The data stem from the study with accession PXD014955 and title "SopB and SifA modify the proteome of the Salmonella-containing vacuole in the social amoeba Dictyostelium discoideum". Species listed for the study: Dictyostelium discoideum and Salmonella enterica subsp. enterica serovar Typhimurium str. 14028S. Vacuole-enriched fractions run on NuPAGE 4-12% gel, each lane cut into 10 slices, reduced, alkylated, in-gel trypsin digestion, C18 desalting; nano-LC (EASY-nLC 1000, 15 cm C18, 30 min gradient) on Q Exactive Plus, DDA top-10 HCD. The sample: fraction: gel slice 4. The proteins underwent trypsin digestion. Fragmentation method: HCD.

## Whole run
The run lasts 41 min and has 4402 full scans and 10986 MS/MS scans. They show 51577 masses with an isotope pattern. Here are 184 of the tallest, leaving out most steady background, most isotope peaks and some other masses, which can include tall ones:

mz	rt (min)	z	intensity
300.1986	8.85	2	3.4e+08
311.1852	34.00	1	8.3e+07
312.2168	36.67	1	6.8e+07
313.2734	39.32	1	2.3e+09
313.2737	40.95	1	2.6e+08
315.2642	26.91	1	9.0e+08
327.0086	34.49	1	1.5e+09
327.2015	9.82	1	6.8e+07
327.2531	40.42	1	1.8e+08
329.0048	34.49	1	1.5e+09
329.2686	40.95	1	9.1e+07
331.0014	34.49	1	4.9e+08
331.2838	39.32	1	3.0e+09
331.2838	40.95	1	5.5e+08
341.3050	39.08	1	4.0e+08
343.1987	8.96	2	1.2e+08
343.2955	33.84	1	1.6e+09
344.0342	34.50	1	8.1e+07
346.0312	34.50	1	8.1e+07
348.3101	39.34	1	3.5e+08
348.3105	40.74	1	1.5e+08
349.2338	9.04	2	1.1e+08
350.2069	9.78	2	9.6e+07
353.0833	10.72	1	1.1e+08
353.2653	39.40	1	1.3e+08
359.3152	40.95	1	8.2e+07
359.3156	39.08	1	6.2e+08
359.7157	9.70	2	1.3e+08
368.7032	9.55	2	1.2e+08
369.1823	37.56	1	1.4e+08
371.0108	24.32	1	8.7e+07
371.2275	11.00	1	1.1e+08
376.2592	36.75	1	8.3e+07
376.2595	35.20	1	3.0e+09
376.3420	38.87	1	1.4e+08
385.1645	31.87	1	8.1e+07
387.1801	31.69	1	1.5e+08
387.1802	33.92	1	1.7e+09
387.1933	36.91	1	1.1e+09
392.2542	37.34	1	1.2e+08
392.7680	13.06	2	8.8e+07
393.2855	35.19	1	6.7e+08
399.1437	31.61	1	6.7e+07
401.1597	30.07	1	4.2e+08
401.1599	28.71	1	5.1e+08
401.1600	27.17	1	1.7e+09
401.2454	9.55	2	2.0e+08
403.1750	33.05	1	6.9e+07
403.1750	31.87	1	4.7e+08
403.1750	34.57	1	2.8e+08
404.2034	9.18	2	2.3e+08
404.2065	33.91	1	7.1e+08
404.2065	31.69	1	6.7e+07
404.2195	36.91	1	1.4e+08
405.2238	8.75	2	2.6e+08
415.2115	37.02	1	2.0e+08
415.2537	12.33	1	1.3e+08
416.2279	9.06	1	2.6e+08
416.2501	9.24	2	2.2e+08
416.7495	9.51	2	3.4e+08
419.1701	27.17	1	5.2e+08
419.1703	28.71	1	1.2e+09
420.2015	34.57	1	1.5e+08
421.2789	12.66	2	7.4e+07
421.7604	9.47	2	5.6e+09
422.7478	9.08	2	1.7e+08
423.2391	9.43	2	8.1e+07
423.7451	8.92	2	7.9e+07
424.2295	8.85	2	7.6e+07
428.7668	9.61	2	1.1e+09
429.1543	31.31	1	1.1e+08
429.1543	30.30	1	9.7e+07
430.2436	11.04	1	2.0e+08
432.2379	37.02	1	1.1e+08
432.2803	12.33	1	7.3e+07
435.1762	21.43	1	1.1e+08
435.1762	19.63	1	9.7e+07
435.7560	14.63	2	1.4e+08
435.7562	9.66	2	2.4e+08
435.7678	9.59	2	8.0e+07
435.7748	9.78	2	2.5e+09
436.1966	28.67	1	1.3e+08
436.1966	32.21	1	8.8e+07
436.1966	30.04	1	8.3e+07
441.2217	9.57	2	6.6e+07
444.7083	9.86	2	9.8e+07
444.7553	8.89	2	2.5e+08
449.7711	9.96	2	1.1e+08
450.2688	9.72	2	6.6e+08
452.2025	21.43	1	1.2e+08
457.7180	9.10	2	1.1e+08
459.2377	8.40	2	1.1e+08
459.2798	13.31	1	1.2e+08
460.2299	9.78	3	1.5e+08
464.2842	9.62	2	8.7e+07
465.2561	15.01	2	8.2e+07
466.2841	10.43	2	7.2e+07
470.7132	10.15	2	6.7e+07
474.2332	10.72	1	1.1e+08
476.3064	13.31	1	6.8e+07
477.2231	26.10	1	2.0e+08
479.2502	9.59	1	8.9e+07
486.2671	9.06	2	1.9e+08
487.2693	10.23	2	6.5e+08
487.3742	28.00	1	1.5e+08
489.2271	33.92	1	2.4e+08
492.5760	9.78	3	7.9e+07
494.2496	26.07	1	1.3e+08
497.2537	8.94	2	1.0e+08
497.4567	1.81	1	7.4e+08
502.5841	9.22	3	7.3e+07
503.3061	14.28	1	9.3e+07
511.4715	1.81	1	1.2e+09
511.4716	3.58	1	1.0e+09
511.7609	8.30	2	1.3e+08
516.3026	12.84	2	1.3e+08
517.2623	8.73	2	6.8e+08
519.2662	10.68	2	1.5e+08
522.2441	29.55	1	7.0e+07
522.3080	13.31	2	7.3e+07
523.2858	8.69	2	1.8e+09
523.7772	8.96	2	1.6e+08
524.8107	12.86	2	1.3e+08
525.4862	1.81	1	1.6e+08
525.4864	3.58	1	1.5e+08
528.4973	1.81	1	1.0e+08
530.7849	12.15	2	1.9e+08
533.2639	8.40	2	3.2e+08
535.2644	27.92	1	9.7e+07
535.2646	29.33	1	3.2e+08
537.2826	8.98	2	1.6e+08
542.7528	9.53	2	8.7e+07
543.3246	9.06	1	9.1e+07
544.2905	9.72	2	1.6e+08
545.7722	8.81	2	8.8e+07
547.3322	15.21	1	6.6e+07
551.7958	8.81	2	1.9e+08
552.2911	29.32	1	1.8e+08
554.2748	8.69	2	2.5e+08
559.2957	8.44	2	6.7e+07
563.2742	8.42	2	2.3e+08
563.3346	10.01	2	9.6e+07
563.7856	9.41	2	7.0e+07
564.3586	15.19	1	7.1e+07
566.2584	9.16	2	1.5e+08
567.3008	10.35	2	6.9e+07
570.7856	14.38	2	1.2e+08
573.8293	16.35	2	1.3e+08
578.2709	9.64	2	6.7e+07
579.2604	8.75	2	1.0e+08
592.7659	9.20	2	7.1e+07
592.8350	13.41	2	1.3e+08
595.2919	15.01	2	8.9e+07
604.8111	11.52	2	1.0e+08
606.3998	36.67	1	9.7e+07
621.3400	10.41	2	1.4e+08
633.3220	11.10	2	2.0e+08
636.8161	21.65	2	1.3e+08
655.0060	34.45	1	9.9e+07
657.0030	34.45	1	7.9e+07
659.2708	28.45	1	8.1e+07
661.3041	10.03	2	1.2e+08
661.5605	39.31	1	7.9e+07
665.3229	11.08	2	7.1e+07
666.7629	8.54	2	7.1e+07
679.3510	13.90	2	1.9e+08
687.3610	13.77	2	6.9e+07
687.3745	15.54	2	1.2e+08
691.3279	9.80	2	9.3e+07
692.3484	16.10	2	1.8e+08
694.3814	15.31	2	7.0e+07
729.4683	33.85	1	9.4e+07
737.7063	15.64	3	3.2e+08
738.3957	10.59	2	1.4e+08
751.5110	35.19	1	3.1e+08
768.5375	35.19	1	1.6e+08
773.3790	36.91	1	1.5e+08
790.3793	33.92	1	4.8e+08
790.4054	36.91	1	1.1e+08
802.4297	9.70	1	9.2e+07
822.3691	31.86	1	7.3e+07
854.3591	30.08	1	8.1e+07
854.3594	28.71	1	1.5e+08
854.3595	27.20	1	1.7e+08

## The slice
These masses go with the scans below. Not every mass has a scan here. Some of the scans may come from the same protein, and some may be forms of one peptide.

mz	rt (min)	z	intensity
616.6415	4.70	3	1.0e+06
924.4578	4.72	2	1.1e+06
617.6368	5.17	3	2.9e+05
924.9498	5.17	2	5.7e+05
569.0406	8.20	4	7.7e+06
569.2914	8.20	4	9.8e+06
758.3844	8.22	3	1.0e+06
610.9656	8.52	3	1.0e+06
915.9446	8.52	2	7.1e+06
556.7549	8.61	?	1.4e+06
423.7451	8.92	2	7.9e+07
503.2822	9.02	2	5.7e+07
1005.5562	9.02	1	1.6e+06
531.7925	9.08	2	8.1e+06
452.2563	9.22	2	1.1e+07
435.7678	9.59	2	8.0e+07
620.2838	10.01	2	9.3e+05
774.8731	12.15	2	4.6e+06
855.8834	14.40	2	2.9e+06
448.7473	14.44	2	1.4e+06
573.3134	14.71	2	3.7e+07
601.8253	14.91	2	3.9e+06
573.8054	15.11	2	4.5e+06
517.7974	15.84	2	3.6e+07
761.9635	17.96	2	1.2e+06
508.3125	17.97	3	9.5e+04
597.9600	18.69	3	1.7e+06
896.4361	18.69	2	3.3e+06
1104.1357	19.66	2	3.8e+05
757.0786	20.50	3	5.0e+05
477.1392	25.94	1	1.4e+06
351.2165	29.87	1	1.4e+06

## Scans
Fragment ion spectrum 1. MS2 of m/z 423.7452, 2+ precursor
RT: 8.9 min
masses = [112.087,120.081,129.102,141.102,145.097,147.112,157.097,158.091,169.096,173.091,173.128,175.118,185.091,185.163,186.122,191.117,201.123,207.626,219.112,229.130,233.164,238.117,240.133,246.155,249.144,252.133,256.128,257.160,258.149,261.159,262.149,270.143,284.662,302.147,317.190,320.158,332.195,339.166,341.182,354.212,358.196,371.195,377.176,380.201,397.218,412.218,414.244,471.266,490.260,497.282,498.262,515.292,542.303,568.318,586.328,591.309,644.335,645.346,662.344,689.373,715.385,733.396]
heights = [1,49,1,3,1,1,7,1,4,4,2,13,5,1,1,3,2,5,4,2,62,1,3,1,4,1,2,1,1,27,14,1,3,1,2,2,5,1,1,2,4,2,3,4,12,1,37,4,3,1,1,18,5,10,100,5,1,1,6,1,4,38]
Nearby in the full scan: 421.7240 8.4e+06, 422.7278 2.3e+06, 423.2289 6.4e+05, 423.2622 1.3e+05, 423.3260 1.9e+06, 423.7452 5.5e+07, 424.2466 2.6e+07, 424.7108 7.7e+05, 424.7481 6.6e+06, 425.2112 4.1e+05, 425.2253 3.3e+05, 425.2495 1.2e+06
Top candidate: IFATPAAR, probability 99%
Fragment ions: 175.12: y1, 246.16: y2, 317.19: y3, 414.24: y4, 207.63: y4^2, 515.29: y5, 258.15: y5^2, 586.33: y6, 733.40: y7, 261.16: b2, 332.20: b3, 158.09: y1-NH3, 229.13: y2-NH3, 397.22: y4-NH3, 497.28: y5-H2O, 498.26: y5-NH3, 249.14: y5-H2O^2, 568.32: y6-H2O, 284.66: y6-H2O^2, 715.39: y7-H2O, 358.20: y7-H2O^2, 233.16: a2, 141.10: internal-PA-CO, 145.10: internal-AT-CO, 169.10: internal-PA, 173.09: internal-AT, 191.12: internal-FA-CO, 219.11: internal-FA, 240.13: internal-PAA, 252.13: internal-ATP-H2O, 270.14: internal-ATP, 302.15: internal-FAT-H2O, 320.16: internal-FAT, 341.18: internal-ATPA, 112.09: Imm-R-NH3, 120.08: Imm-F

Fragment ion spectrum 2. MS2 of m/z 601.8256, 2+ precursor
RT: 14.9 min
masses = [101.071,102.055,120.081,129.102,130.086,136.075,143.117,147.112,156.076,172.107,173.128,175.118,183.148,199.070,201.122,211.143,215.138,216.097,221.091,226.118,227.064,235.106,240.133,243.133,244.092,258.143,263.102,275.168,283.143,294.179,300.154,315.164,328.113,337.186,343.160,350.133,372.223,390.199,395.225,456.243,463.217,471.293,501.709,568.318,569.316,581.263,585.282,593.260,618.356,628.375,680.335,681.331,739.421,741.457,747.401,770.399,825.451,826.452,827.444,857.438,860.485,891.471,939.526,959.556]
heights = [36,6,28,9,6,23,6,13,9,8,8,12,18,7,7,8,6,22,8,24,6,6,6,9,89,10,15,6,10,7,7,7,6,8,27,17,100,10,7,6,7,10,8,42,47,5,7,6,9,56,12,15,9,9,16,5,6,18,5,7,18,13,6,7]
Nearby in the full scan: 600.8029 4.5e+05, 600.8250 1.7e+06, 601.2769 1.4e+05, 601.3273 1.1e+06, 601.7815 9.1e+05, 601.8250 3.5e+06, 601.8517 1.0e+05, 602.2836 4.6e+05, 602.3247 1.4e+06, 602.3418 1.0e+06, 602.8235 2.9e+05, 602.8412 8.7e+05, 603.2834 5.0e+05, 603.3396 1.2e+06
Top candidate: [Carbamidomethyl]-ADVLEFVPQK, probability 45%; or AD[Carbamidomethyl]VLEFVPQK, probability 30%
Fragment ions (best match): 147.11: y1, 275.17: y2, 372.22: y3, 471.29: y4, 618.36: y5, 747.40: y6, 860.49: y7, 959.56: y8, 244.09: b2, 343.16: b3, 456.24: b4, 585.28: b5, 129.10: y1-H2O, 130.09: y1-NH3, 258.14: y2-NH3, 101.07: a1, 216.10: a2, 315.16: a3, 215.14: internal-LE-CO, 226.12: internal-PQ, 243.13: internal-LE, 390.20: internal-LEF, 102.06: Imm-E, 120.08: Imm-F

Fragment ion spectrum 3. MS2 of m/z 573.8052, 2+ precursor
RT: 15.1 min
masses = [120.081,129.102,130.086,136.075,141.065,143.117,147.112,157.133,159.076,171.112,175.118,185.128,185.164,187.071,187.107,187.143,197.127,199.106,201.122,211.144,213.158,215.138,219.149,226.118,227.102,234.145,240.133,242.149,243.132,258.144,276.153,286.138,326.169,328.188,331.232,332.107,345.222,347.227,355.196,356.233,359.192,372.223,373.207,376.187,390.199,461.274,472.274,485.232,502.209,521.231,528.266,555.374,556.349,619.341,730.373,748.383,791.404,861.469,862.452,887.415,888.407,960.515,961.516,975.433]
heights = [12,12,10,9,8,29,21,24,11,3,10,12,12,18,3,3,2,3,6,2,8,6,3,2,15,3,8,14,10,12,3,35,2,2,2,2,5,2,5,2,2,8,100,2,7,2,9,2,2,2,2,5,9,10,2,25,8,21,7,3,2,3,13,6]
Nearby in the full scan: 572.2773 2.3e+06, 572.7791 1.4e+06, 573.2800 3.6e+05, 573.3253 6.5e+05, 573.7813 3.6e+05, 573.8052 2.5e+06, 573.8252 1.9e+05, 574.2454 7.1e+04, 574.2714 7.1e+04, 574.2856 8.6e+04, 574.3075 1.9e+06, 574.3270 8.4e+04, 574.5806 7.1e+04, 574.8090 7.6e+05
Top candidate: ADVLEFVPQ[Deamidated]K, probability 99%
Fragment ions: 147.11: y1, 276.15: y2, 373.21: y3, 472.27: y4, 619.34: y5, 748.38: y6, 861.47: y7, 187.07: b2, 286.14: b3, 528.27: b5, 129.10: y1-H2O, 130.09: y1-NH3, 355.20: y3-H2O, 730.37: y6-H2O, 159.08: a2, 258.14: a3, 185.16: internal-VL-CO, 197.13: internal-VP, 199.11: internal-PQ[Deamidated]-CO, 213.16: internal-VL, 215.14: internal-LE-CO, 227.10: internal-PQ[Deamidated], 243.13: internal-LE, 326.17: internal-VPQ[Deamidated], 328.19: internal-DVL, 376.19: internal-EFV, 390.20: internal-LEF, 120.08: Imm-F

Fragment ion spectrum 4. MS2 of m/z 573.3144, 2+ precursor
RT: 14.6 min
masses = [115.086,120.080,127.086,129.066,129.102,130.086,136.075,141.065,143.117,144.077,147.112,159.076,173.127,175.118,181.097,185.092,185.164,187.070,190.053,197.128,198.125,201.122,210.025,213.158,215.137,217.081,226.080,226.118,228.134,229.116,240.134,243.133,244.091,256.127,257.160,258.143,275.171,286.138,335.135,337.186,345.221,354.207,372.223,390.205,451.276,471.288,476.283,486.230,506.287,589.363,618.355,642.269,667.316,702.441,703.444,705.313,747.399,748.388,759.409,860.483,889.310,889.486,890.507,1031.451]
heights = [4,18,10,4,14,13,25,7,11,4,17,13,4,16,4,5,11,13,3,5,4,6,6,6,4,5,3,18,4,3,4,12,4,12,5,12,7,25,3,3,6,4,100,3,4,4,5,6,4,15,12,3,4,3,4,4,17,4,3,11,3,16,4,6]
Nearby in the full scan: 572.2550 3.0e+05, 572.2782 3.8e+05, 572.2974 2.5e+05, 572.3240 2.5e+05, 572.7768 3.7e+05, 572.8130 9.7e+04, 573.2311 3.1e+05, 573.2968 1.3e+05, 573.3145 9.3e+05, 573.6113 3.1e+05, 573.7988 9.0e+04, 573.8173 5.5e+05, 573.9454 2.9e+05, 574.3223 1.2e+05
Against scan 3, the neutral mass is about 0.98 Da lighter. Shared peaks include that scan's b2, b3 and y1. Shifted by that mass: scan 3's y2 to 275.17, y3 to 372.22, y4 to 471.29, y5 to 618.36, y6 to 747.40.
Top candidate: ADVLEFVPQK, probability 99%
Fragment ions: 147.11: y1, 275.17: y2, 372.22: y3, 471.29: y4, 618.36: y5, 747.40: y6, 860.48: y7, 187.07: b2, 286.14: b3, 129.10: y1-H2O, 130.09: y1-NH3, 257.16: y2-H2O, 159.08: a2, 258.14: a3, 185.16: internal-VL-CO, 197.13: internal-VP, 213.16: internal-VL, 215.14: internal-LE-CO, 226.12: internal-PQ, 243.13: internal-LE, 120.08: Imm-F

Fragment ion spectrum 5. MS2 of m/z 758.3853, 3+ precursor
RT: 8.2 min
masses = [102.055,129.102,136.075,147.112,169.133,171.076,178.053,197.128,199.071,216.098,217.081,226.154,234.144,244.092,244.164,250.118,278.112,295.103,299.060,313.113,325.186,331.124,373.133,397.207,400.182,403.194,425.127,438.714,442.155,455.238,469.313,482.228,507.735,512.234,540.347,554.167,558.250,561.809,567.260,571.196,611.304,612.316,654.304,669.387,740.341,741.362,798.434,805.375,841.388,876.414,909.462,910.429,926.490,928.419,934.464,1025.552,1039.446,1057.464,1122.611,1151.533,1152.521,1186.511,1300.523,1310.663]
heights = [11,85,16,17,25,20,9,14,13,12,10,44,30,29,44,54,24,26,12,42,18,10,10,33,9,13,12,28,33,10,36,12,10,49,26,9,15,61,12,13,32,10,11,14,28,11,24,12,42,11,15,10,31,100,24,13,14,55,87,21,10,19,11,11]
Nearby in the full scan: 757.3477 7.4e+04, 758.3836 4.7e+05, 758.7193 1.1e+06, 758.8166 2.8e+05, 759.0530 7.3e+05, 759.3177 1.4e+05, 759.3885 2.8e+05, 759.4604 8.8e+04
Top candidate: NYKPSSQASSTPVQEEAPKPK, probability 99%
Fragment ions: 147.11: y1, 244.16: y2, 469.31: y4, 540.35: y5, 669.39: y6, 798.43: y7, 926.49: y8, 1025.55: y9, 1122.61: y10, 561.81: y10^2, 934.46: y18^2, 278.11: b2, 805.38: b7, 403.19: b7^2, 876.41: b8, 438.71: b8^2, 482.23: b9^2, 1151.53: b11, 129.10: y1-H2O, 226.15: y2-H2O, 909.46: y8-NH3, 455.24: y8-NH3^2, 567.26: b11-H2O^2, 250.12: a2, 325.19: internal-PVQ, 400.18: internal-PSSQ, 558.25: internal-PSSQAS, 654.30: internal-PVQEEA, 102.06: Imm-E, 136.08: Imm-Y
Likely interfering peptide: ESNEESTEVDYSK [z=2] - 217.08: b2, 234.14: y2, 331.12: b3, 397.21: y3, 512.23: y4, 611.30: y5, 740.34: y6, 841.39: y7, 928.42: y8, 1057.46: y9, 1186.51: y10

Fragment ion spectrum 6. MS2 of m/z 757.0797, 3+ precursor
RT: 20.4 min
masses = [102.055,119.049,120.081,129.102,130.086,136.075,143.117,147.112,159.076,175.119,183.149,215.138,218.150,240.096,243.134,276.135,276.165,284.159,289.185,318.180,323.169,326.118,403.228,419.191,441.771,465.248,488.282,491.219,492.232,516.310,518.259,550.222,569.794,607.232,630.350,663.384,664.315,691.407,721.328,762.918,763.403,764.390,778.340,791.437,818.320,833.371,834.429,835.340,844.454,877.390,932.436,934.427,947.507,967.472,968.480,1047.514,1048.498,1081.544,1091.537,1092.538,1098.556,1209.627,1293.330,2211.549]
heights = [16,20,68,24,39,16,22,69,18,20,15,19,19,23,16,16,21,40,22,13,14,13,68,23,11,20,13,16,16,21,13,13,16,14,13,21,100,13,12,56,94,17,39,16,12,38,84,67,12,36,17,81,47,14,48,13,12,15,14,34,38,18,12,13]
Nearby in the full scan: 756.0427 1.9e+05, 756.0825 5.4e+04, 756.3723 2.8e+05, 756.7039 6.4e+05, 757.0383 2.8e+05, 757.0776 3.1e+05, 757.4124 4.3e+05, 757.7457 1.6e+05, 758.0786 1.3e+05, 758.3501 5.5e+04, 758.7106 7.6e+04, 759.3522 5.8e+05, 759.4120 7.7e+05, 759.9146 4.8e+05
Top candidate: Q[Deamidated]FAAVINPPQAAILAVGTTETR, probability 70%
Fragment ions: 175.12: y1, 276.17: y2, 664.32: y6, 763.40: y7, 834.43: y8, 947.51: y9, 762.92: y15^2, 419.19: b4, 518.26: b5, 1209.63: b12, 465.25: y9-H2O^2, 102.06: a1, 323.17: internal-PPQ, 120.08: Imm-F

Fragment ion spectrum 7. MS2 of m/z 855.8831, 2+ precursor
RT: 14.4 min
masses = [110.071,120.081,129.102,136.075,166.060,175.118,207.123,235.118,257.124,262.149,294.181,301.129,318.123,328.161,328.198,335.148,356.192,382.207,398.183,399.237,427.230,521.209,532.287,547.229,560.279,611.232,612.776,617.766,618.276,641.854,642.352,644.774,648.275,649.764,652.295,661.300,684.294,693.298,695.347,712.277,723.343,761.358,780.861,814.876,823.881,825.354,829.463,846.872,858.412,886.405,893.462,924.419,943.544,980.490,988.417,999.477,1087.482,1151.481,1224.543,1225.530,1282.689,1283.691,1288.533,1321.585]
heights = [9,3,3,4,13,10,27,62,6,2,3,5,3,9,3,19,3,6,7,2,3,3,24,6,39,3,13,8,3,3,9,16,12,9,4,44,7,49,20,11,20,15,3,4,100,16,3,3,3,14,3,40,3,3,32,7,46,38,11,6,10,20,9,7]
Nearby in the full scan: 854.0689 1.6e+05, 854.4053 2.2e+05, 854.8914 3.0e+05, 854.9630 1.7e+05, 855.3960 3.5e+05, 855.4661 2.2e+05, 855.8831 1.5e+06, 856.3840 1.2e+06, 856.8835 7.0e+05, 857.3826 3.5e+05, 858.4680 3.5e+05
Top candidate: [Gln->pyro-Glu]-QTIPHYYLTM[Oxidation]EC[Carbamidomethyl]R, probability 99%
Fragment ions: 175.12: y1, 335.15: y2, 712.28: y5, 825.35: y6, 988.42: y7, 1151.48: y8, 1288.53: y9, 644.77: y9^2, 693.30: y10^2, 560.28: b5, 723.34: b6, 886.41: b7, 318.12: y2-NH3, 547.23: y4-CH4SO, 648.28: y5-CH4SO, 761.36: y6-CH4SO, 924.42: y7-CH4SO, 1087.48: y8-CH4SO, 1224.54: y9-CH4SO, 612.78: y9-CH4SO^2, 1321.59: y10-CH4SO, 661.30: y10-CH4SO^2, 684.29: y10-H2O^2, 532.29: a5, 695.35: a6, 858.41: a7, 823.88: parent-CH4SO^2, 846.87: parent-H2O^2, 398.18: internal-PHY, 110.07: Imm-H, 136.08: Imm-Y

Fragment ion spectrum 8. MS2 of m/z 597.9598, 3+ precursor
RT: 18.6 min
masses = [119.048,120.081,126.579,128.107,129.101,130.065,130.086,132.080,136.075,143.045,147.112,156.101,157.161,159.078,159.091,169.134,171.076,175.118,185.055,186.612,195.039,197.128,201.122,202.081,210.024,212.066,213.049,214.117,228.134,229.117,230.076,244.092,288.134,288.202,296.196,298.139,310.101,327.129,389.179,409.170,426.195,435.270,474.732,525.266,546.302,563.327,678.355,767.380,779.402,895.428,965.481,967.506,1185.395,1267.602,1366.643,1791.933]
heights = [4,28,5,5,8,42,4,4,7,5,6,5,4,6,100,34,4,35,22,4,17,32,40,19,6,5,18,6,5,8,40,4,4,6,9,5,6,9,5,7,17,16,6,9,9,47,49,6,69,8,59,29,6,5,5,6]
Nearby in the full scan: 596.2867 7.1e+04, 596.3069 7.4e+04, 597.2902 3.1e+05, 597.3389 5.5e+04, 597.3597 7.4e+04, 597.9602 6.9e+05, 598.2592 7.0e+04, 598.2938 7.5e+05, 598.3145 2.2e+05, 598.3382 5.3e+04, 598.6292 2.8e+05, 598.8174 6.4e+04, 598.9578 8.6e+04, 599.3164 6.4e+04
Top candidate: DNPVVNSTWTDQFIR, probability 99%
Fragment ions: 175.12: y1, 288.20: y2, 435.27: y3, 563.33: y4, 678.36: y5, 779.40: y6, 965.48: y7, 1267.60: y10, 230.08: b2, 327.13: b3, 426.20: b4, 525.27: b5, 546.30: y4-NH3, 474.73: y7-NH3^2, 212.07: b2-H2O, 213.05: b2-NH3, 310.10: b3-NH3, 409.17: b4-NH3, 202.08: a2, 169.13: internal-PV-CO, 197.13: internal-PV, 214.12: internal-VN, 244.09: internal-DQ, 288.13: internal-TW, 296.20: internal-PVV, 389.18: internal-TWT, 120.08: Imm-F, 159.09: Imm-W

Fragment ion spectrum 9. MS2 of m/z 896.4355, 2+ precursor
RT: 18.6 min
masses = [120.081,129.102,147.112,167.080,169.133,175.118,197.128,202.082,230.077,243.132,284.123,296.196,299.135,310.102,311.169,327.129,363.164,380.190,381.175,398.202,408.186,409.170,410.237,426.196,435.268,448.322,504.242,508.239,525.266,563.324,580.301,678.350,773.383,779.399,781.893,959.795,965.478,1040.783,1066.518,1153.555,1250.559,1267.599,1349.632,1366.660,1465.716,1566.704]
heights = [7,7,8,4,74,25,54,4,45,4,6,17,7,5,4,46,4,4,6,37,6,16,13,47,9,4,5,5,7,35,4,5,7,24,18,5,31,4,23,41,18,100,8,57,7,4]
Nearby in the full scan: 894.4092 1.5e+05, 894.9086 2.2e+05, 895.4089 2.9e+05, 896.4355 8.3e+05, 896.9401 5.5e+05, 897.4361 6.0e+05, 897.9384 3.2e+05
Same neutral mass as scan 8, at another charge and at about the same time. Shared peaks include that scan's b5, y1, y3, y4, y5, y6, y7 and y10.
Top candidate: DNPVVNSTWTDQFIR, probability 99%
Fragment ions: 175.12: y1, 435.27: y3, 563.32: y4, 678.35: y5, 779.40: y6, 965.48: y7, 1066.52: y8, 1153.56: y9, 1267.60: y10, 1366.66: y11, 1465.72: y12, 781.89: y13^2, 230.08: b2, 327.13: b3, 426.20: b4, 525.27: b5, 1250.56: y10-NH3, 1349.63: y11-NH3, 773.38: y13-NH3^2, 310.10: b3-NH3, 408.19: b4-H2O, 409.17: b4-NH3, 508.24: b5-NH3, 202.08: a2, 299.14: a3, 398.20: a4, 169.13: internal-PV-CO, 197.13: internal-PV, 296.20: internal-PVV, 311.17: internal-NPV, 410.24: internal-NPVV, 504.24: internal-DQFI, 120.08: Imm-F

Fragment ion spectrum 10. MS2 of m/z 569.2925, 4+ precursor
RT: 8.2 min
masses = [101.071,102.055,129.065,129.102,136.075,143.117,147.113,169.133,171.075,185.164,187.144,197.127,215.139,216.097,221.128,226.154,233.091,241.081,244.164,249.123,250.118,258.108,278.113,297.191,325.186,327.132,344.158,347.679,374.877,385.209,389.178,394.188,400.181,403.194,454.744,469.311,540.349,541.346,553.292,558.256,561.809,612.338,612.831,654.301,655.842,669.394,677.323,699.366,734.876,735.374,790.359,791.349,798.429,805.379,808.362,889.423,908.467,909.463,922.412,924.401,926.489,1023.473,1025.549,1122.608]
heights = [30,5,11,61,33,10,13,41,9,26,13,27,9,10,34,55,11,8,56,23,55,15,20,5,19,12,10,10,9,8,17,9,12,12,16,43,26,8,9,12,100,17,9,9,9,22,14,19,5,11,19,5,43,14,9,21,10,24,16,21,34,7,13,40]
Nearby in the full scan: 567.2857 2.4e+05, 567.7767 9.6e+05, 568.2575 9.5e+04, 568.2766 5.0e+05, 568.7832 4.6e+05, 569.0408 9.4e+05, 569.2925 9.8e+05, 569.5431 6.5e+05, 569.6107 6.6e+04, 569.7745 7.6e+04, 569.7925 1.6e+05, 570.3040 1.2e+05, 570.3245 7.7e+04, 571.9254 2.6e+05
Top candidate: NYKPSSQASSTPVQEEAPKPK selected as M+1, probability 99%
Fragment ions: 147.11: y1, 244.16: y2, 469.31: y4, 540.35: y5, 669.39: y6, 798.43: y7, 926.49: y8, 1025.55: y9, 1122.61: y10, 561.81: y10^2, 374.88: y10^3, 612.34: y11^2, 655.84: y12^2, 699.37: y13^2, 734.88: y14^2, 278.11: b2, 677.32: b6, 805.38: b7, 403.19: b7^2, 129.10: y1-H2O, 226.15: y2-H2O, 909.46: y8-NH3, 454.74: y8-H2O^2, 553.29: y10-NH3^2, 389.18: b3-NH3, 394.19: b7-H2O^2, 250.12: a2, 169.13: internal-PV-CO, 197.13: internal-PV, 216.10: internal-SQ, 258.11: internal-QE, 297.19: internal-APK, 325.19: internal-PVQ, 385.21: internal-STPV, 400.18: internal-PSSQ, 101.07: Imm-Q, 102.06: Imm-E, 136.08: Imm-Y, 735.37: y14^2 M+1

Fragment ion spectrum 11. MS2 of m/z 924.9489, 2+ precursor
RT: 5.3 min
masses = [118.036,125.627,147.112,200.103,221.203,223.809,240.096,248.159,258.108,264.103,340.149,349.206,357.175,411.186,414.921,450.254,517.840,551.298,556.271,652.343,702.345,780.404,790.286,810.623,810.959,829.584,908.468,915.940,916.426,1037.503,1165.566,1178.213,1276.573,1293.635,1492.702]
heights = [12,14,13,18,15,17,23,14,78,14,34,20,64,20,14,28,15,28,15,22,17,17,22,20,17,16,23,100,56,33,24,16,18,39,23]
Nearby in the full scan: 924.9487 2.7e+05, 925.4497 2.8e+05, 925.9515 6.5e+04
Top candidate: QEVAQQQQ[Deamidated]QQTTTTTK, probability 90%; or QEVAQQQQQ[Deamidated]QTTTTTK, probability 5%
Fragment ions (best match): 147.11: y1, 248.16: y2, 349.21: y3, 450.25: y4, 551.30: y5, 652.34: y6, 780.40: y7, 908.47: y8, 1037.50: y9, 1165.57: y10, 1293.64: y11, 1492.70: y13, 258.11: b2, 357.18: b3, 556.27: b5, 702.35: y12-H2O^2, 240.10: b2-H2O, 340.15: b3-NH3, 411.19: b4-NH3, 915.94: parent-H2O^2, 916.43: parent-NH3^2, 200.10: internal-AQ

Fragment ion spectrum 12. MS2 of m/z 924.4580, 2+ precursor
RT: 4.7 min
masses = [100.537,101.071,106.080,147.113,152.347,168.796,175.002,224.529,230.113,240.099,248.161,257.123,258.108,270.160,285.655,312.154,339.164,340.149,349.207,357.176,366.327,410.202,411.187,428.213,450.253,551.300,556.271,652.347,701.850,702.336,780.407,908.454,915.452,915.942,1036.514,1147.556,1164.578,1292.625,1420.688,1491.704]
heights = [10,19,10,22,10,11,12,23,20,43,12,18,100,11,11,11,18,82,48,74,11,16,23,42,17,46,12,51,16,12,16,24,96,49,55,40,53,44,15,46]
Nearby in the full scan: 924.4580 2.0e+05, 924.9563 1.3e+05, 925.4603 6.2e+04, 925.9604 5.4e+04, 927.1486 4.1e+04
Relative to scan 11, this peptide measures about 0.98 Da lighter. Shared peaks include scan 11's y1, y2, y3, y4, y5, y6, y7 and y8. Moved by the same mass: that scan's y9 to 1036.51, y10 to 1164.58, y11 to 1292.63.
Top candidate: QEVAQQQQQQTTTTTK, probability 99%
Fragment ions: 147.11: y1, 248.16: y2, 349.21: y3, 450.25: y4, 551.30: y5, 652.35: y6, 780.41: y7, 908.45: y8, 1036.51: y9, 1164.58: y10, 1292.63: y11, 1420.69: y12, 258.11: b2, 357.18: b3, 428.21: b4, 556.27: b5, 1147.56: y10-NH3, 701.85: y12-H2O^2, 702.34: y12-NH3^2, 240.10: b2-H2O, 339.16: b3-H2O, 340.15: b3-NH3, 410.20: b4-H2O, 411.19: b4-NH3, 101.07: a1, 230.11: a2, 915.45: parent-H2O^2, 915.94: parent-NH3^2, 257.12: internal-QQ

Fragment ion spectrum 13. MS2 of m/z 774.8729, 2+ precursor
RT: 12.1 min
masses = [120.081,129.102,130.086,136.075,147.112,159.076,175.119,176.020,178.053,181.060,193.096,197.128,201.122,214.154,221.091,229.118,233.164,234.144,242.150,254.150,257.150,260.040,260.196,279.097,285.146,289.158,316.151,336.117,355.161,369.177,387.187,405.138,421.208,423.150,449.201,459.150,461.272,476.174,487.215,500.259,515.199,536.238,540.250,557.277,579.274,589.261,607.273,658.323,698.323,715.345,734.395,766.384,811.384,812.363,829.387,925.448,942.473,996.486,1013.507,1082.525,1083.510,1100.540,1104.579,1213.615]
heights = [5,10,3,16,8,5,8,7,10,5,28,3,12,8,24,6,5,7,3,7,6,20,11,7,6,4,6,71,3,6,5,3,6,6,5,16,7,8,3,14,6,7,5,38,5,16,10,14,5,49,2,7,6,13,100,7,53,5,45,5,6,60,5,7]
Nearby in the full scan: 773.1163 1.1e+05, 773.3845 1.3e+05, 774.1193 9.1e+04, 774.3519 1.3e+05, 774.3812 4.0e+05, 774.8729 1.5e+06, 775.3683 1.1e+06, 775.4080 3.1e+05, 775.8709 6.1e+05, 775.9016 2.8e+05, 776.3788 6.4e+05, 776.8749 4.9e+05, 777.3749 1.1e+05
Top candidate: GYDLSAINGTGPNNR, probability 99%
Fragment ions: 175.12: y1, 289.16: y2, 500.26: y4, 557.28: y5, 658.32: y6, 715.35: y7, 829.39: y8, 942.47: y9, 1013.51: y10, 1100.54: y11, 1213.62: y12, 221.09: b2, 336.12: b3, 449.20: b4, 536.24: b5, 607.27: b6, 540.25: y5-NH3, 698.32: y7-NH3, 811.38: y8-H2O, 812.36: y8-NH3, 925.45: y9-NH3, 996.49: y10-NH3, 1082.53: y11-H2O, 1083.51: y11-NH3, 589.26: b6-H2O, 193.10: a2, 421.21: a4, 579.27: a6, 159.08: internal-SA, 201.12: internal-LS, 229.12: internal-DL, 279.10: internal-YD, 316.15: internal-DLS, 387.19: internal-DLSA, 136.08: Imm-Y

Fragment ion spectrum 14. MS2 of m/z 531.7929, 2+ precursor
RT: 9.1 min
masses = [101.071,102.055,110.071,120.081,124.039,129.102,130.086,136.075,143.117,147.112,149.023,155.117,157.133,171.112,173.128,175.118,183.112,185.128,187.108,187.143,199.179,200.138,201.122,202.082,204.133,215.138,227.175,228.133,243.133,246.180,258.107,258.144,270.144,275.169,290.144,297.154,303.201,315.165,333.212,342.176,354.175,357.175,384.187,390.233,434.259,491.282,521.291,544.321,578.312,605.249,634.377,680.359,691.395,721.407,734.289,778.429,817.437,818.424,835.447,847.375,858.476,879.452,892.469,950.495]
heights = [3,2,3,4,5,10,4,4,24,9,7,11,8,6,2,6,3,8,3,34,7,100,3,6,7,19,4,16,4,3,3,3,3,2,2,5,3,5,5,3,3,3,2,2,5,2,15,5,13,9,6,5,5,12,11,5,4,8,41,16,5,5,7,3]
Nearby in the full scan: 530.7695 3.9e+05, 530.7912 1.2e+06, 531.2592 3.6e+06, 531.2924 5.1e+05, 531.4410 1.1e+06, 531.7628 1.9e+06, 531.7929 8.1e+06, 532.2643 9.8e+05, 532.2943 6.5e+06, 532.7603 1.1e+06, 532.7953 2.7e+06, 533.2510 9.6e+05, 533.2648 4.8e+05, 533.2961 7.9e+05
Top candidate: [Carbamidomethyl]-GLNSISTSVK, probability 50%
Fragment ions: 147.11: y1, 246.18: y2, 333.21: y3, 434.26: y4, 521.29: y5, 634.38: y6, 721.41: y7, 835.45: y8, 228.13: b2, 342.18: b3, 129.10: y1-H2O, 130.09: y1-NH3, 817.44: y8-H2O, 818.42: y8-NH3, 200.14: a2, 173.13: internal-SI-CO, 183.11: internal-SI-H2O, 187.11: internal-SV, 201.12: internal-SI, 202.08: internal-NS, 297.15: internal-LNS-H2O, 315.17: internal-LNS

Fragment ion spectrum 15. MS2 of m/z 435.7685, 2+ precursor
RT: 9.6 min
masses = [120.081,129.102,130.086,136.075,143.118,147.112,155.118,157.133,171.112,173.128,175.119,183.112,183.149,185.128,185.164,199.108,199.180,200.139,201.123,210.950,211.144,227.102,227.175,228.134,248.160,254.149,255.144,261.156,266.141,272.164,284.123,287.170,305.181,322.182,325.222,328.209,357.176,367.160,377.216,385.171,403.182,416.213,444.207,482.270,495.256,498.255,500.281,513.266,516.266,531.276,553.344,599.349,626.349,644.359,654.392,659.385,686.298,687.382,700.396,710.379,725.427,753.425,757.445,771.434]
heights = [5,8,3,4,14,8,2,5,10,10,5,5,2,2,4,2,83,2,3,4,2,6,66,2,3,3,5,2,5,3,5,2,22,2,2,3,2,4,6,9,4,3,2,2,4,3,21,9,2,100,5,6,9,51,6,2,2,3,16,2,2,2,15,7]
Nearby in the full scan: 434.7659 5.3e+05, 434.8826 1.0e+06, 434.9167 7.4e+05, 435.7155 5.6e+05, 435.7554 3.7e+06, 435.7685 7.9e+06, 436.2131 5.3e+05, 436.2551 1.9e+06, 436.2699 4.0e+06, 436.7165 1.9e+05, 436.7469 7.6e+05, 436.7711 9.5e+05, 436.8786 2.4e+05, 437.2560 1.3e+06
Top candidate: ILIPEGTK, probability 90%
Fragment ions: 147.11: y1, 248.16: y2, 305.18: y3, 531.28: y5, 266.14: y5^2, 644.36: y6, 757.45: y7, 227.18: b2, 129.10: y1-H2O, 130.09: y1-NH3, 287.17: y3-H2O, 416.21: y4-H2O, 513.27: y5-H2O, 626.35: y6-H2O, 199.18: a2, 183.15: internal-IP-CO, 199.11: internal-PE-CO, 211.14: internal-IP, 227.10: internal-PE, 284.12: internal-PEG, 385.17: internal-PEGT

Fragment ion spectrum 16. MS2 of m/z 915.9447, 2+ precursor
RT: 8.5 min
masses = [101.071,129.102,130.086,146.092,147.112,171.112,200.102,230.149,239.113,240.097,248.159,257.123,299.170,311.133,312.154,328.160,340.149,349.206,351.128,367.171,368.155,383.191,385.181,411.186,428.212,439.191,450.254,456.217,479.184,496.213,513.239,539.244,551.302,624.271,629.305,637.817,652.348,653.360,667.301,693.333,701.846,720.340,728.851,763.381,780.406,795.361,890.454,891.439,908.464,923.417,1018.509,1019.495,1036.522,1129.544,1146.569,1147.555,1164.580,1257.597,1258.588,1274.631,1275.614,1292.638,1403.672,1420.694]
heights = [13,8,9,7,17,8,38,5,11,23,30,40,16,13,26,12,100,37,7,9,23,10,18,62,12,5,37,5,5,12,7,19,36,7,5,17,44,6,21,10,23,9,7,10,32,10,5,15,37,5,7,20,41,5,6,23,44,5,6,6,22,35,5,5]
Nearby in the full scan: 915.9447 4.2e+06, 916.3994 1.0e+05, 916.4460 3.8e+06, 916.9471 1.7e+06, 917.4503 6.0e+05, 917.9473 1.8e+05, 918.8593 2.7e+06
Against scan 12, this peptide measures about 17.03 Da lighter. Shared peaks include scan 12's y5, y6, y7, y8, y9, y10, y11 and y12. Shifted by that mass: that scan's b3 to 340.15, b4 to 411.19, b5 to 539.24.
Top candidate: [Gln->pyro-Glu]-QEVAQQQQQQTTTTTK, probability 99%
Fragment ions: 147.11: y1, 248.16: y2, 349.21: y3, 450.25: y4, 551.30: y5, 652.35: y6, 780.41: y7, 908.46: y8, 1036.52: y9, 1164.58: y10, 1292.64: y11, 1420.69: y12, 340.15: b3, 411.19: b4, 539.24: b5, 667.30: b6, 795.36: b7, 923.42: b8, 129.10: y1-H2O, 130.09: y1-NH3, 230.15: y2-H2O, 763.38: y7-NH3, 890.45: y8-H2O, 891.44: y8-NH3, 1018.51: y9-H2O, 1019.50: y9-NH3, 1146.57: y10-H2O, 1147.56: y10-NH3, 1274.63: y11-H2O, 1275.61: y11-NH3, 637.82: y11-H2O^2, 1403.67: y12-NH3, 701.85: y12-H2O^2, 312.15: a3, 383.19: a4, 171.11: internal-VA, 200.10: internal-AQ, 257.12: internal-QQ, 299.17: internal-VAQ, 328.16: internal-AQQ, 385.18: internal-QQQ, 428.21: internal-EVAQ, 456.22: internal-AQQQ, 513.24: internal-QQQQ, 101.07: Imm-Q

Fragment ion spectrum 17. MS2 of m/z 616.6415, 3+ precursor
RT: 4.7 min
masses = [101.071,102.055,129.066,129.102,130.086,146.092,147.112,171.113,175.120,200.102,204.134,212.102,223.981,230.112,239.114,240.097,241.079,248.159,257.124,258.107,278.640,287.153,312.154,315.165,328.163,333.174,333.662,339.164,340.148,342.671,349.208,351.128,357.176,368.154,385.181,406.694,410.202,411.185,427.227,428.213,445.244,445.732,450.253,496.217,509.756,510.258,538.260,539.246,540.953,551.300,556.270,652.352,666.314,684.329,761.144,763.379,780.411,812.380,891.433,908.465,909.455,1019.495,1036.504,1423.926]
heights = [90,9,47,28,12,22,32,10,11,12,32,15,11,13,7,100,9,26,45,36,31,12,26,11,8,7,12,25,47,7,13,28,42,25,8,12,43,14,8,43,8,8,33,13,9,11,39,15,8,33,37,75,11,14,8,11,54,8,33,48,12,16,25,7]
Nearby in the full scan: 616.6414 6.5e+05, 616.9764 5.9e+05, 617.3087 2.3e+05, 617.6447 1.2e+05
The same neutral mass as scan 12, at another charge and at about the same time. Recurring here: that scan's y1, y2, y3, y4, y5, y6, y7 and y8.
Top candidate: QEVAQQQQQQTTTTTK, probability 99%
Fragment ions: 147.11: y1, 248.16: y2, 349.21: y3, 450.25: y4, 551.30: y5, 652.35: y6, 780.41: y7, 908.47: y8, 258.11: b2, 357.18: b3, 428.21: b4, 556.27: b5, 684.33: b6, 812.38: b7, 129.10: y1-H2O, 130.09: y1-NH3, 763.38: y7-NH3, 891.43: y8-NH3, 445.73: y8-H2O^2, 1019.50: y9-NH3, 509.76: y9-H2O^2, 510.26: y9-NH3^2, 240.10: b2-H2O, 241.08: b2-NH3, 339.16: b3-H2O, 340.15: b3-NH3, 410.20: b4-H2O, 411.19: b4-NH3, 538.26: b5-H2O, 539.25: b5-NH3, 666.31: b6-H2O, 101.07: a1, 230.11: a2, 171.11: internal-VA, 200.10: internal-AQ, 257.12: internal-QQ, 385.18: internal-QQQ, 427.23: internal-VAQQ, 102.06: Imm-E

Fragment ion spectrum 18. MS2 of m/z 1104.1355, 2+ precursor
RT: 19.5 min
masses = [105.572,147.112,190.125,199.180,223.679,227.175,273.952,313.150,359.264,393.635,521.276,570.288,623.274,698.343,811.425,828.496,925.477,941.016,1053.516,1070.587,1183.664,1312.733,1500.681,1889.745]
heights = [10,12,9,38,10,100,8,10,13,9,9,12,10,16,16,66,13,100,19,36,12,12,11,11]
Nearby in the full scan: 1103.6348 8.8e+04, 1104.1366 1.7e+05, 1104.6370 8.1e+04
Top candidate: ILVPGGTSGIQINQPVC[Carbamidomethyl]IIVK selected as M+1, probability 90%
Fragment ions: 147.11: y1, 359.26: y3, 828.50: y7, 1070.59: y9, 941.02: y18^2, 227.18: b2, 199.18: a2, 313.15: internal-PGGT

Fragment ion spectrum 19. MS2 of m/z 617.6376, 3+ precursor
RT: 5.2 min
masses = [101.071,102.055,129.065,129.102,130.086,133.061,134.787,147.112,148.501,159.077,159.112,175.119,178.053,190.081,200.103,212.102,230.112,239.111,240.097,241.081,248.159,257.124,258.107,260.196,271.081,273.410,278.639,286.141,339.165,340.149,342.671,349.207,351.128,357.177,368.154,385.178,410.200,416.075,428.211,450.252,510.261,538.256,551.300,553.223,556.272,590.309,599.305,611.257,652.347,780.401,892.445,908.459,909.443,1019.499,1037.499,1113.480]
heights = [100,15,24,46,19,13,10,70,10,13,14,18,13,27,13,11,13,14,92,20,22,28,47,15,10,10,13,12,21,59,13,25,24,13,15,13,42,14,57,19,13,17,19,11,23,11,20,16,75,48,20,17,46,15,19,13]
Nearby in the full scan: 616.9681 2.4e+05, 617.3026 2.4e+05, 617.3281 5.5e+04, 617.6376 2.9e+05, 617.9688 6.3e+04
Top candidate: QEVAQQQQQ[Deamidated]QTTTTTK selected as M+2, probability 45%; or QEVAQQQQ[Deamidated]QQTTTTTK selected as M+2, probability 30%; or QEVAQQQ[Deamidated]QQQTTTTTK selected as M+2, probability 10%
Fragment ions (best match): 147.11: y1, 248.16: y2, 349.21: y3, 450.25: y4, 551.30: y5, 652.35: y6, 780.40: y7, 909.44: y8, 1037.50: y9, 258.11: b2, 357.18: b3, 428.21: b4, 556.27: b5, 129.10: y1-H2O, 130.09: y1-NH3, 1019.50: y9-H2O, 510.26: y9-H2O^2, 240.10: b2-H2O, 241.08: b2-NH3, 339.17: b3-H2O, 340.15: b3-NH3, 410.20: b4-H2O, 538.26: b5-H2O, 101.07: a1, 230.11: a2, 200.10: internal-AQ, 257.12: internal-QQ, 385.18: internal-QQQ, 102.06: Imm-E

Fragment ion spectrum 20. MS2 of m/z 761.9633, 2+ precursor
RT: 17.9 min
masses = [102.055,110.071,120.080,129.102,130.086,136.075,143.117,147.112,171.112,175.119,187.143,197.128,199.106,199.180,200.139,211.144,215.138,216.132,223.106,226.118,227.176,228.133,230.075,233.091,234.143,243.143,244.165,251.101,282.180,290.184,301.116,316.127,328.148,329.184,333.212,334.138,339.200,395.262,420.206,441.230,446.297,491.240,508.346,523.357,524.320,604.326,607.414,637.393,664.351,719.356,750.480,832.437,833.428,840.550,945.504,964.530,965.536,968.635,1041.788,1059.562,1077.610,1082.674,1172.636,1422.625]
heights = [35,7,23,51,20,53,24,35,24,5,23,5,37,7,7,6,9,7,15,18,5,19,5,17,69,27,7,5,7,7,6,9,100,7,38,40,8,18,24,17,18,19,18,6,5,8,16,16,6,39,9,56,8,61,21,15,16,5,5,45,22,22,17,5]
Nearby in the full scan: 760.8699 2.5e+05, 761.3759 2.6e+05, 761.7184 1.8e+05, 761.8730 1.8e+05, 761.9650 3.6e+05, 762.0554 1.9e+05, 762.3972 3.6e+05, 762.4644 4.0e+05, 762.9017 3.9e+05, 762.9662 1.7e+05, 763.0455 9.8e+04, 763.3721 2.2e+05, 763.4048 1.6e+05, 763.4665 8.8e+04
Top candidate: [Formyl]-GIEINKPIAIIVSK, probability 90%
Fragment ions: 147.11: y1, 234.14: y2, 333.21: y3, 446.30: y4, 840.55: y8, 968.64: y9, 1082.67: y10, 199.11: b2, 328.15: b3, 441.23: b4, 964.53: b9, 1077.61: b10, 129.10: y1-H2O, 130.09: y1-NH3, 216.13: y2-H2O, 171.11: a2, 282.18: internal-PIA, 395.26: internal-PIAI, 508.35: internal-PIAII, 607.41: internal-PIAIIV, 102.06: Imm-E, 965.54: b9 M+1

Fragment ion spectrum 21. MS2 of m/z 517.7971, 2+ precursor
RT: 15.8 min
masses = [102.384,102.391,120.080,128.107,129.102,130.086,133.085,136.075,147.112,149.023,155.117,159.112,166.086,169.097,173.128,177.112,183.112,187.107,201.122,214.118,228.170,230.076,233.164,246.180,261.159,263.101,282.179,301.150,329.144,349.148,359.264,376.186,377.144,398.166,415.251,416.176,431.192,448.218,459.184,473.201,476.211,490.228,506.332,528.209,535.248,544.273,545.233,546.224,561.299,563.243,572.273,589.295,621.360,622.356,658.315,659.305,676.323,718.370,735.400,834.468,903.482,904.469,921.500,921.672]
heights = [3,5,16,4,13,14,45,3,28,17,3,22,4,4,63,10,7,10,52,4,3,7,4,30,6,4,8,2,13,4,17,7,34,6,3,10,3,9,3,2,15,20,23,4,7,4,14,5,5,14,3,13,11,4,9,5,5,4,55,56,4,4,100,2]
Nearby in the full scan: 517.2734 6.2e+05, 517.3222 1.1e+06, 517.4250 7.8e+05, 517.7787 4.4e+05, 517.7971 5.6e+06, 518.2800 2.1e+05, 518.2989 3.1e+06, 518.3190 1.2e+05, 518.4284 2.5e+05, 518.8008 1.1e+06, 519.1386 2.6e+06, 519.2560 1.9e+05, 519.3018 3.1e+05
Top candidate: ISVNDFIVK, probability 99%
Fragment ions: 147.11: y1, 246.18: y2, 359.26: y3, 506.33: y4, 621.36: y5, 735.40: y6, 834.47: y7, 921.50: y8, 201.12: b2, 676.32: b6, 129.10: y1-H2O, 130.09: y1-NH3, 228.17: y2-H2O, 718.37: y6-NH3, 903.48: y8-H2O, 904.47: y8-NH3, 183.11: b2-H2O, 282.18: b3-H2O, 658.32: b6-H2O, 659.31: b6-NH3, 173.13: a2, 159.11: internal-SV-CO, 169.10: internal-SV-H2O, 187.11: internal-SV, 214.12: internal-VN, 230.08: internal-ND, 233.16: internal-FI-CO, 261.16: internal-FI, 263.10: internal-DF, 301.15: internal-SVN, 329.14: internal-VND, 376.19: internal-DFI, 377.14: internal-NDF, 416.18: internal-SVND, 476.21: internal-VNDF, 490.23: internal-NDFI, 120.08: Imm-F

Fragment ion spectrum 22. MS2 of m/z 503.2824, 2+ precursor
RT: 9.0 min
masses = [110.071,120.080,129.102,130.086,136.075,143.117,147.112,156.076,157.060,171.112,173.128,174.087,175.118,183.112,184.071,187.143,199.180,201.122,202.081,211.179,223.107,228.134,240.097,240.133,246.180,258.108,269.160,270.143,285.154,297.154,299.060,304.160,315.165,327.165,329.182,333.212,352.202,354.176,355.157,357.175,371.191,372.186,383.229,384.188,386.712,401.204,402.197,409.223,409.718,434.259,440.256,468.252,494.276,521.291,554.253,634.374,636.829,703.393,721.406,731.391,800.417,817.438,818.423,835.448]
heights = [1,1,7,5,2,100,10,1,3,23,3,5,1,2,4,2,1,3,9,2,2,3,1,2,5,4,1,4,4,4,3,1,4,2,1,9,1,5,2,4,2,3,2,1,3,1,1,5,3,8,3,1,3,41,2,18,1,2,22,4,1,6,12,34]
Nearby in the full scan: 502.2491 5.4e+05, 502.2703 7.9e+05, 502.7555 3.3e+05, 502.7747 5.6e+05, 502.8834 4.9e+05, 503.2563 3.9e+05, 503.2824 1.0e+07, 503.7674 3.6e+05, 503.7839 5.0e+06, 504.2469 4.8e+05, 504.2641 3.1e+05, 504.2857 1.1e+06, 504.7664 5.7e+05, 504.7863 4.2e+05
Top candidate: GLNSISTSVK, probability 99%
Fragment ions: 147.11: y1, 246.18: y2, 333.21: y3, 434.26: y4, 521.29: y5, 634.37: y6, 721.41: y7, 835.45: y8, 171.11: b2, 285.15: b3, 372.19: b4, 129.10: y1-H2O, 130.09: y1-NH3, 703.39: y7-H2O, 352.20: y7-H2O^2, 817.44: y8-H2O, 818.42: y8-NH3, 409.22: y8-H2O^2, 409.72: y8-NH3^2, 354.18: b4-H2O, 355.16: b4-NH3, 143.12: a2, 494.28: parent-H2O^2, 173.13: internal-SI-CO, 174.09: internal-NS-CO, 183.11: internal-SI-H2O, 184.07: internal-NS-H2O, 201.12: internal-SI, 202.08: internal-NS, 228.13: internal-LN, 297.15: internal-LNS-H2O, 315.17: internal-LNS, 402.20: internal-NSIS

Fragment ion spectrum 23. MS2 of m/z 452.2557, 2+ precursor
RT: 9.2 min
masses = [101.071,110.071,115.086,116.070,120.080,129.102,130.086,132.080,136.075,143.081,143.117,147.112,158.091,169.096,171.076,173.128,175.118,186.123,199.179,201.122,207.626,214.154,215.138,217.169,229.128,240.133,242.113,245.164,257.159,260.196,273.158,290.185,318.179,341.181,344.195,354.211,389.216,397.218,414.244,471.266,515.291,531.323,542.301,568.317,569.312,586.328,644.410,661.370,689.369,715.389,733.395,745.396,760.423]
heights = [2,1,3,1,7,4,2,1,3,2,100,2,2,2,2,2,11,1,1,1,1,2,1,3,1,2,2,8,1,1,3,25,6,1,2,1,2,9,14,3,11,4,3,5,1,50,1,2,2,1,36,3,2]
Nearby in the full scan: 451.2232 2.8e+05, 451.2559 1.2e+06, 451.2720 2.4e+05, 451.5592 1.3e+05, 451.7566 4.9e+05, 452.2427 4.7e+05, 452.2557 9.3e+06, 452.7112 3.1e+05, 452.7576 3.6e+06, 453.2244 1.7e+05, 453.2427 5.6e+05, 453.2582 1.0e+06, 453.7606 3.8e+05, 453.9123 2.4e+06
Relative to scan 1, the neutral mass is about 57.02 Da heavier. Recurring here: scan 1's y1, y4, y4^2, y5, y6 and y7. Shifted by that mass: that scan's b2 to 318.18, b3 to 389.22.
Top candidate: [Carbamidomethyl]-IFATPAAR, probability 85%
Fragment ions: 175.12: y1, 414.24: y4, 207.63: y4^2, 515.29: y5, 586.33: y6, 733.40: y7, 318.18: b2, 389.22: b3, 158.09: y1-NH3, 229.13: y2-NH3, 397.22: y4-NH3, 568.32: y6-H2O, 715.39: y7-H2O, 143.12: a1, 290.19: a2, 115.09: internal-AA-CO, 143.08: internal-AA, 169.10: internal-PA, 240.13: internal-PAA, 341.18: internal-ATPA, 120.08: Imm-F

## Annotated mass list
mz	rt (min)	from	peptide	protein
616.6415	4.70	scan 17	QEVAQQQQQQTTTTTK	pdhC
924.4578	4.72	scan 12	QEVAQQQQQQTTTTTK	pdhC
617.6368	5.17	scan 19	QEVAQQQQQ[Deamidated]QTTTTTK selected as M+2 (uncertain)	pdhC
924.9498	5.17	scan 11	QEVAQQQQ[Deamidated]QQTTTTTK (site uncertain)	pdhC
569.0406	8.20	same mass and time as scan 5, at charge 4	NYKPSSQASSTPVQEEAPKPK	pdhC
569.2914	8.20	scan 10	NYKPSSQASSTPVQEEAPKPK selected as M+1	pdhC
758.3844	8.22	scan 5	NYKPSSQASSTPVQEEAPKPK	pdhC
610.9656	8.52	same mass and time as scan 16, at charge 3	[Gln->pyro-Glu]-QEVAQQQQQQTTTTTK	pdhC
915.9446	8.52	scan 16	[Gln->pyro-Glu]-QEVAQQQQQQTTTTTK	pdhC
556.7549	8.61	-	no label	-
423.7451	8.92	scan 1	IFATPAAR	pdhC
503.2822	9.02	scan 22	GLNSISTSVK	pdhC
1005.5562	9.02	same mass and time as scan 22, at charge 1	GLNSISTSVK	pdhC
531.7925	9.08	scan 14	[Carbamidomethyl]-GLNSISTSVK (uncertain)	pdhC, if the peptide is right
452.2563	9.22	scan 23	[Carbamidomethyl]-IFATPAAR	pdhC
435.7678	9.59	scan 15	ILIPEGTK	pdhC
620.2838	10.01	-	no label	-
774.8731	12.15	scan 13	GYDLSAINGTGPNNR	pdhC
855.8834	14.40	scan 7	[Gln->pyro-Glu]-QTIPHYYLTM[Oxidation]EC[Carbamidomethyl]R	pdhC
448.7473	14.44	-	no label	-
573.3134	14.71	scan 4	ADVLEFVPQK	pdhC
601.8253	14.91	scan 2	[Carbamidomethyl]-ADVLEFVPQK (only a guess)	pdhC, if the peptide is right
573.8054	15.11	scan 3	ADVLEFVPQ[Deamidated]K	pdhC
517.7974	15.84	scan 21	ISVNDFIVK	pdhC
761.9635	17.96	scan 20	[Formyl]-GIEINKPIAIIVSK	pdhC
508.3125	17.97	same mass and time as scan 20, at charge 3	[Formyl]-GIEINKPIAIIVSK	pdhC
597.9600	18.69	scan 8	DNPVVNSTWTDQFIR	pdhC
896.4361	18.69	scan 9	DNPVVNSTWTDQFIR	pdhC
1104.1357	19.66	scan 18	ILVPGGTSGIQINQPVC[Carbamidomethyl]IIVK selected as M+1	pdhC
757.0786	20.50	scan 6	Q[Deamidated]FAAVINPPQAAILAVGTTETR (uncertain)	pdhC, if the peptide is right
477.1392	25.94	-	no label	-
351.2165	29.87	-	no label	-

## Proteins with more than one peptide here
- Scans 1, 3, 4, 5, 7, 8, 9, 10, 11, 12, 13, 15, 16, 17, 18, 19, 20, 21, 22 and 23: 12 peptides of Dihydrolipoyllysine-residue acetyltransferase component of pyruvate dehydrogenase complex, mitochondrial (pdhC, P36413). These scans cover residues 141-162, 172-192, 264-284, 341-348, 355-369, 373-398, 430-442, 461-469, 477-491 and 520-529 of its 635 residues. Scans 2, 6 and 14 may belong here too.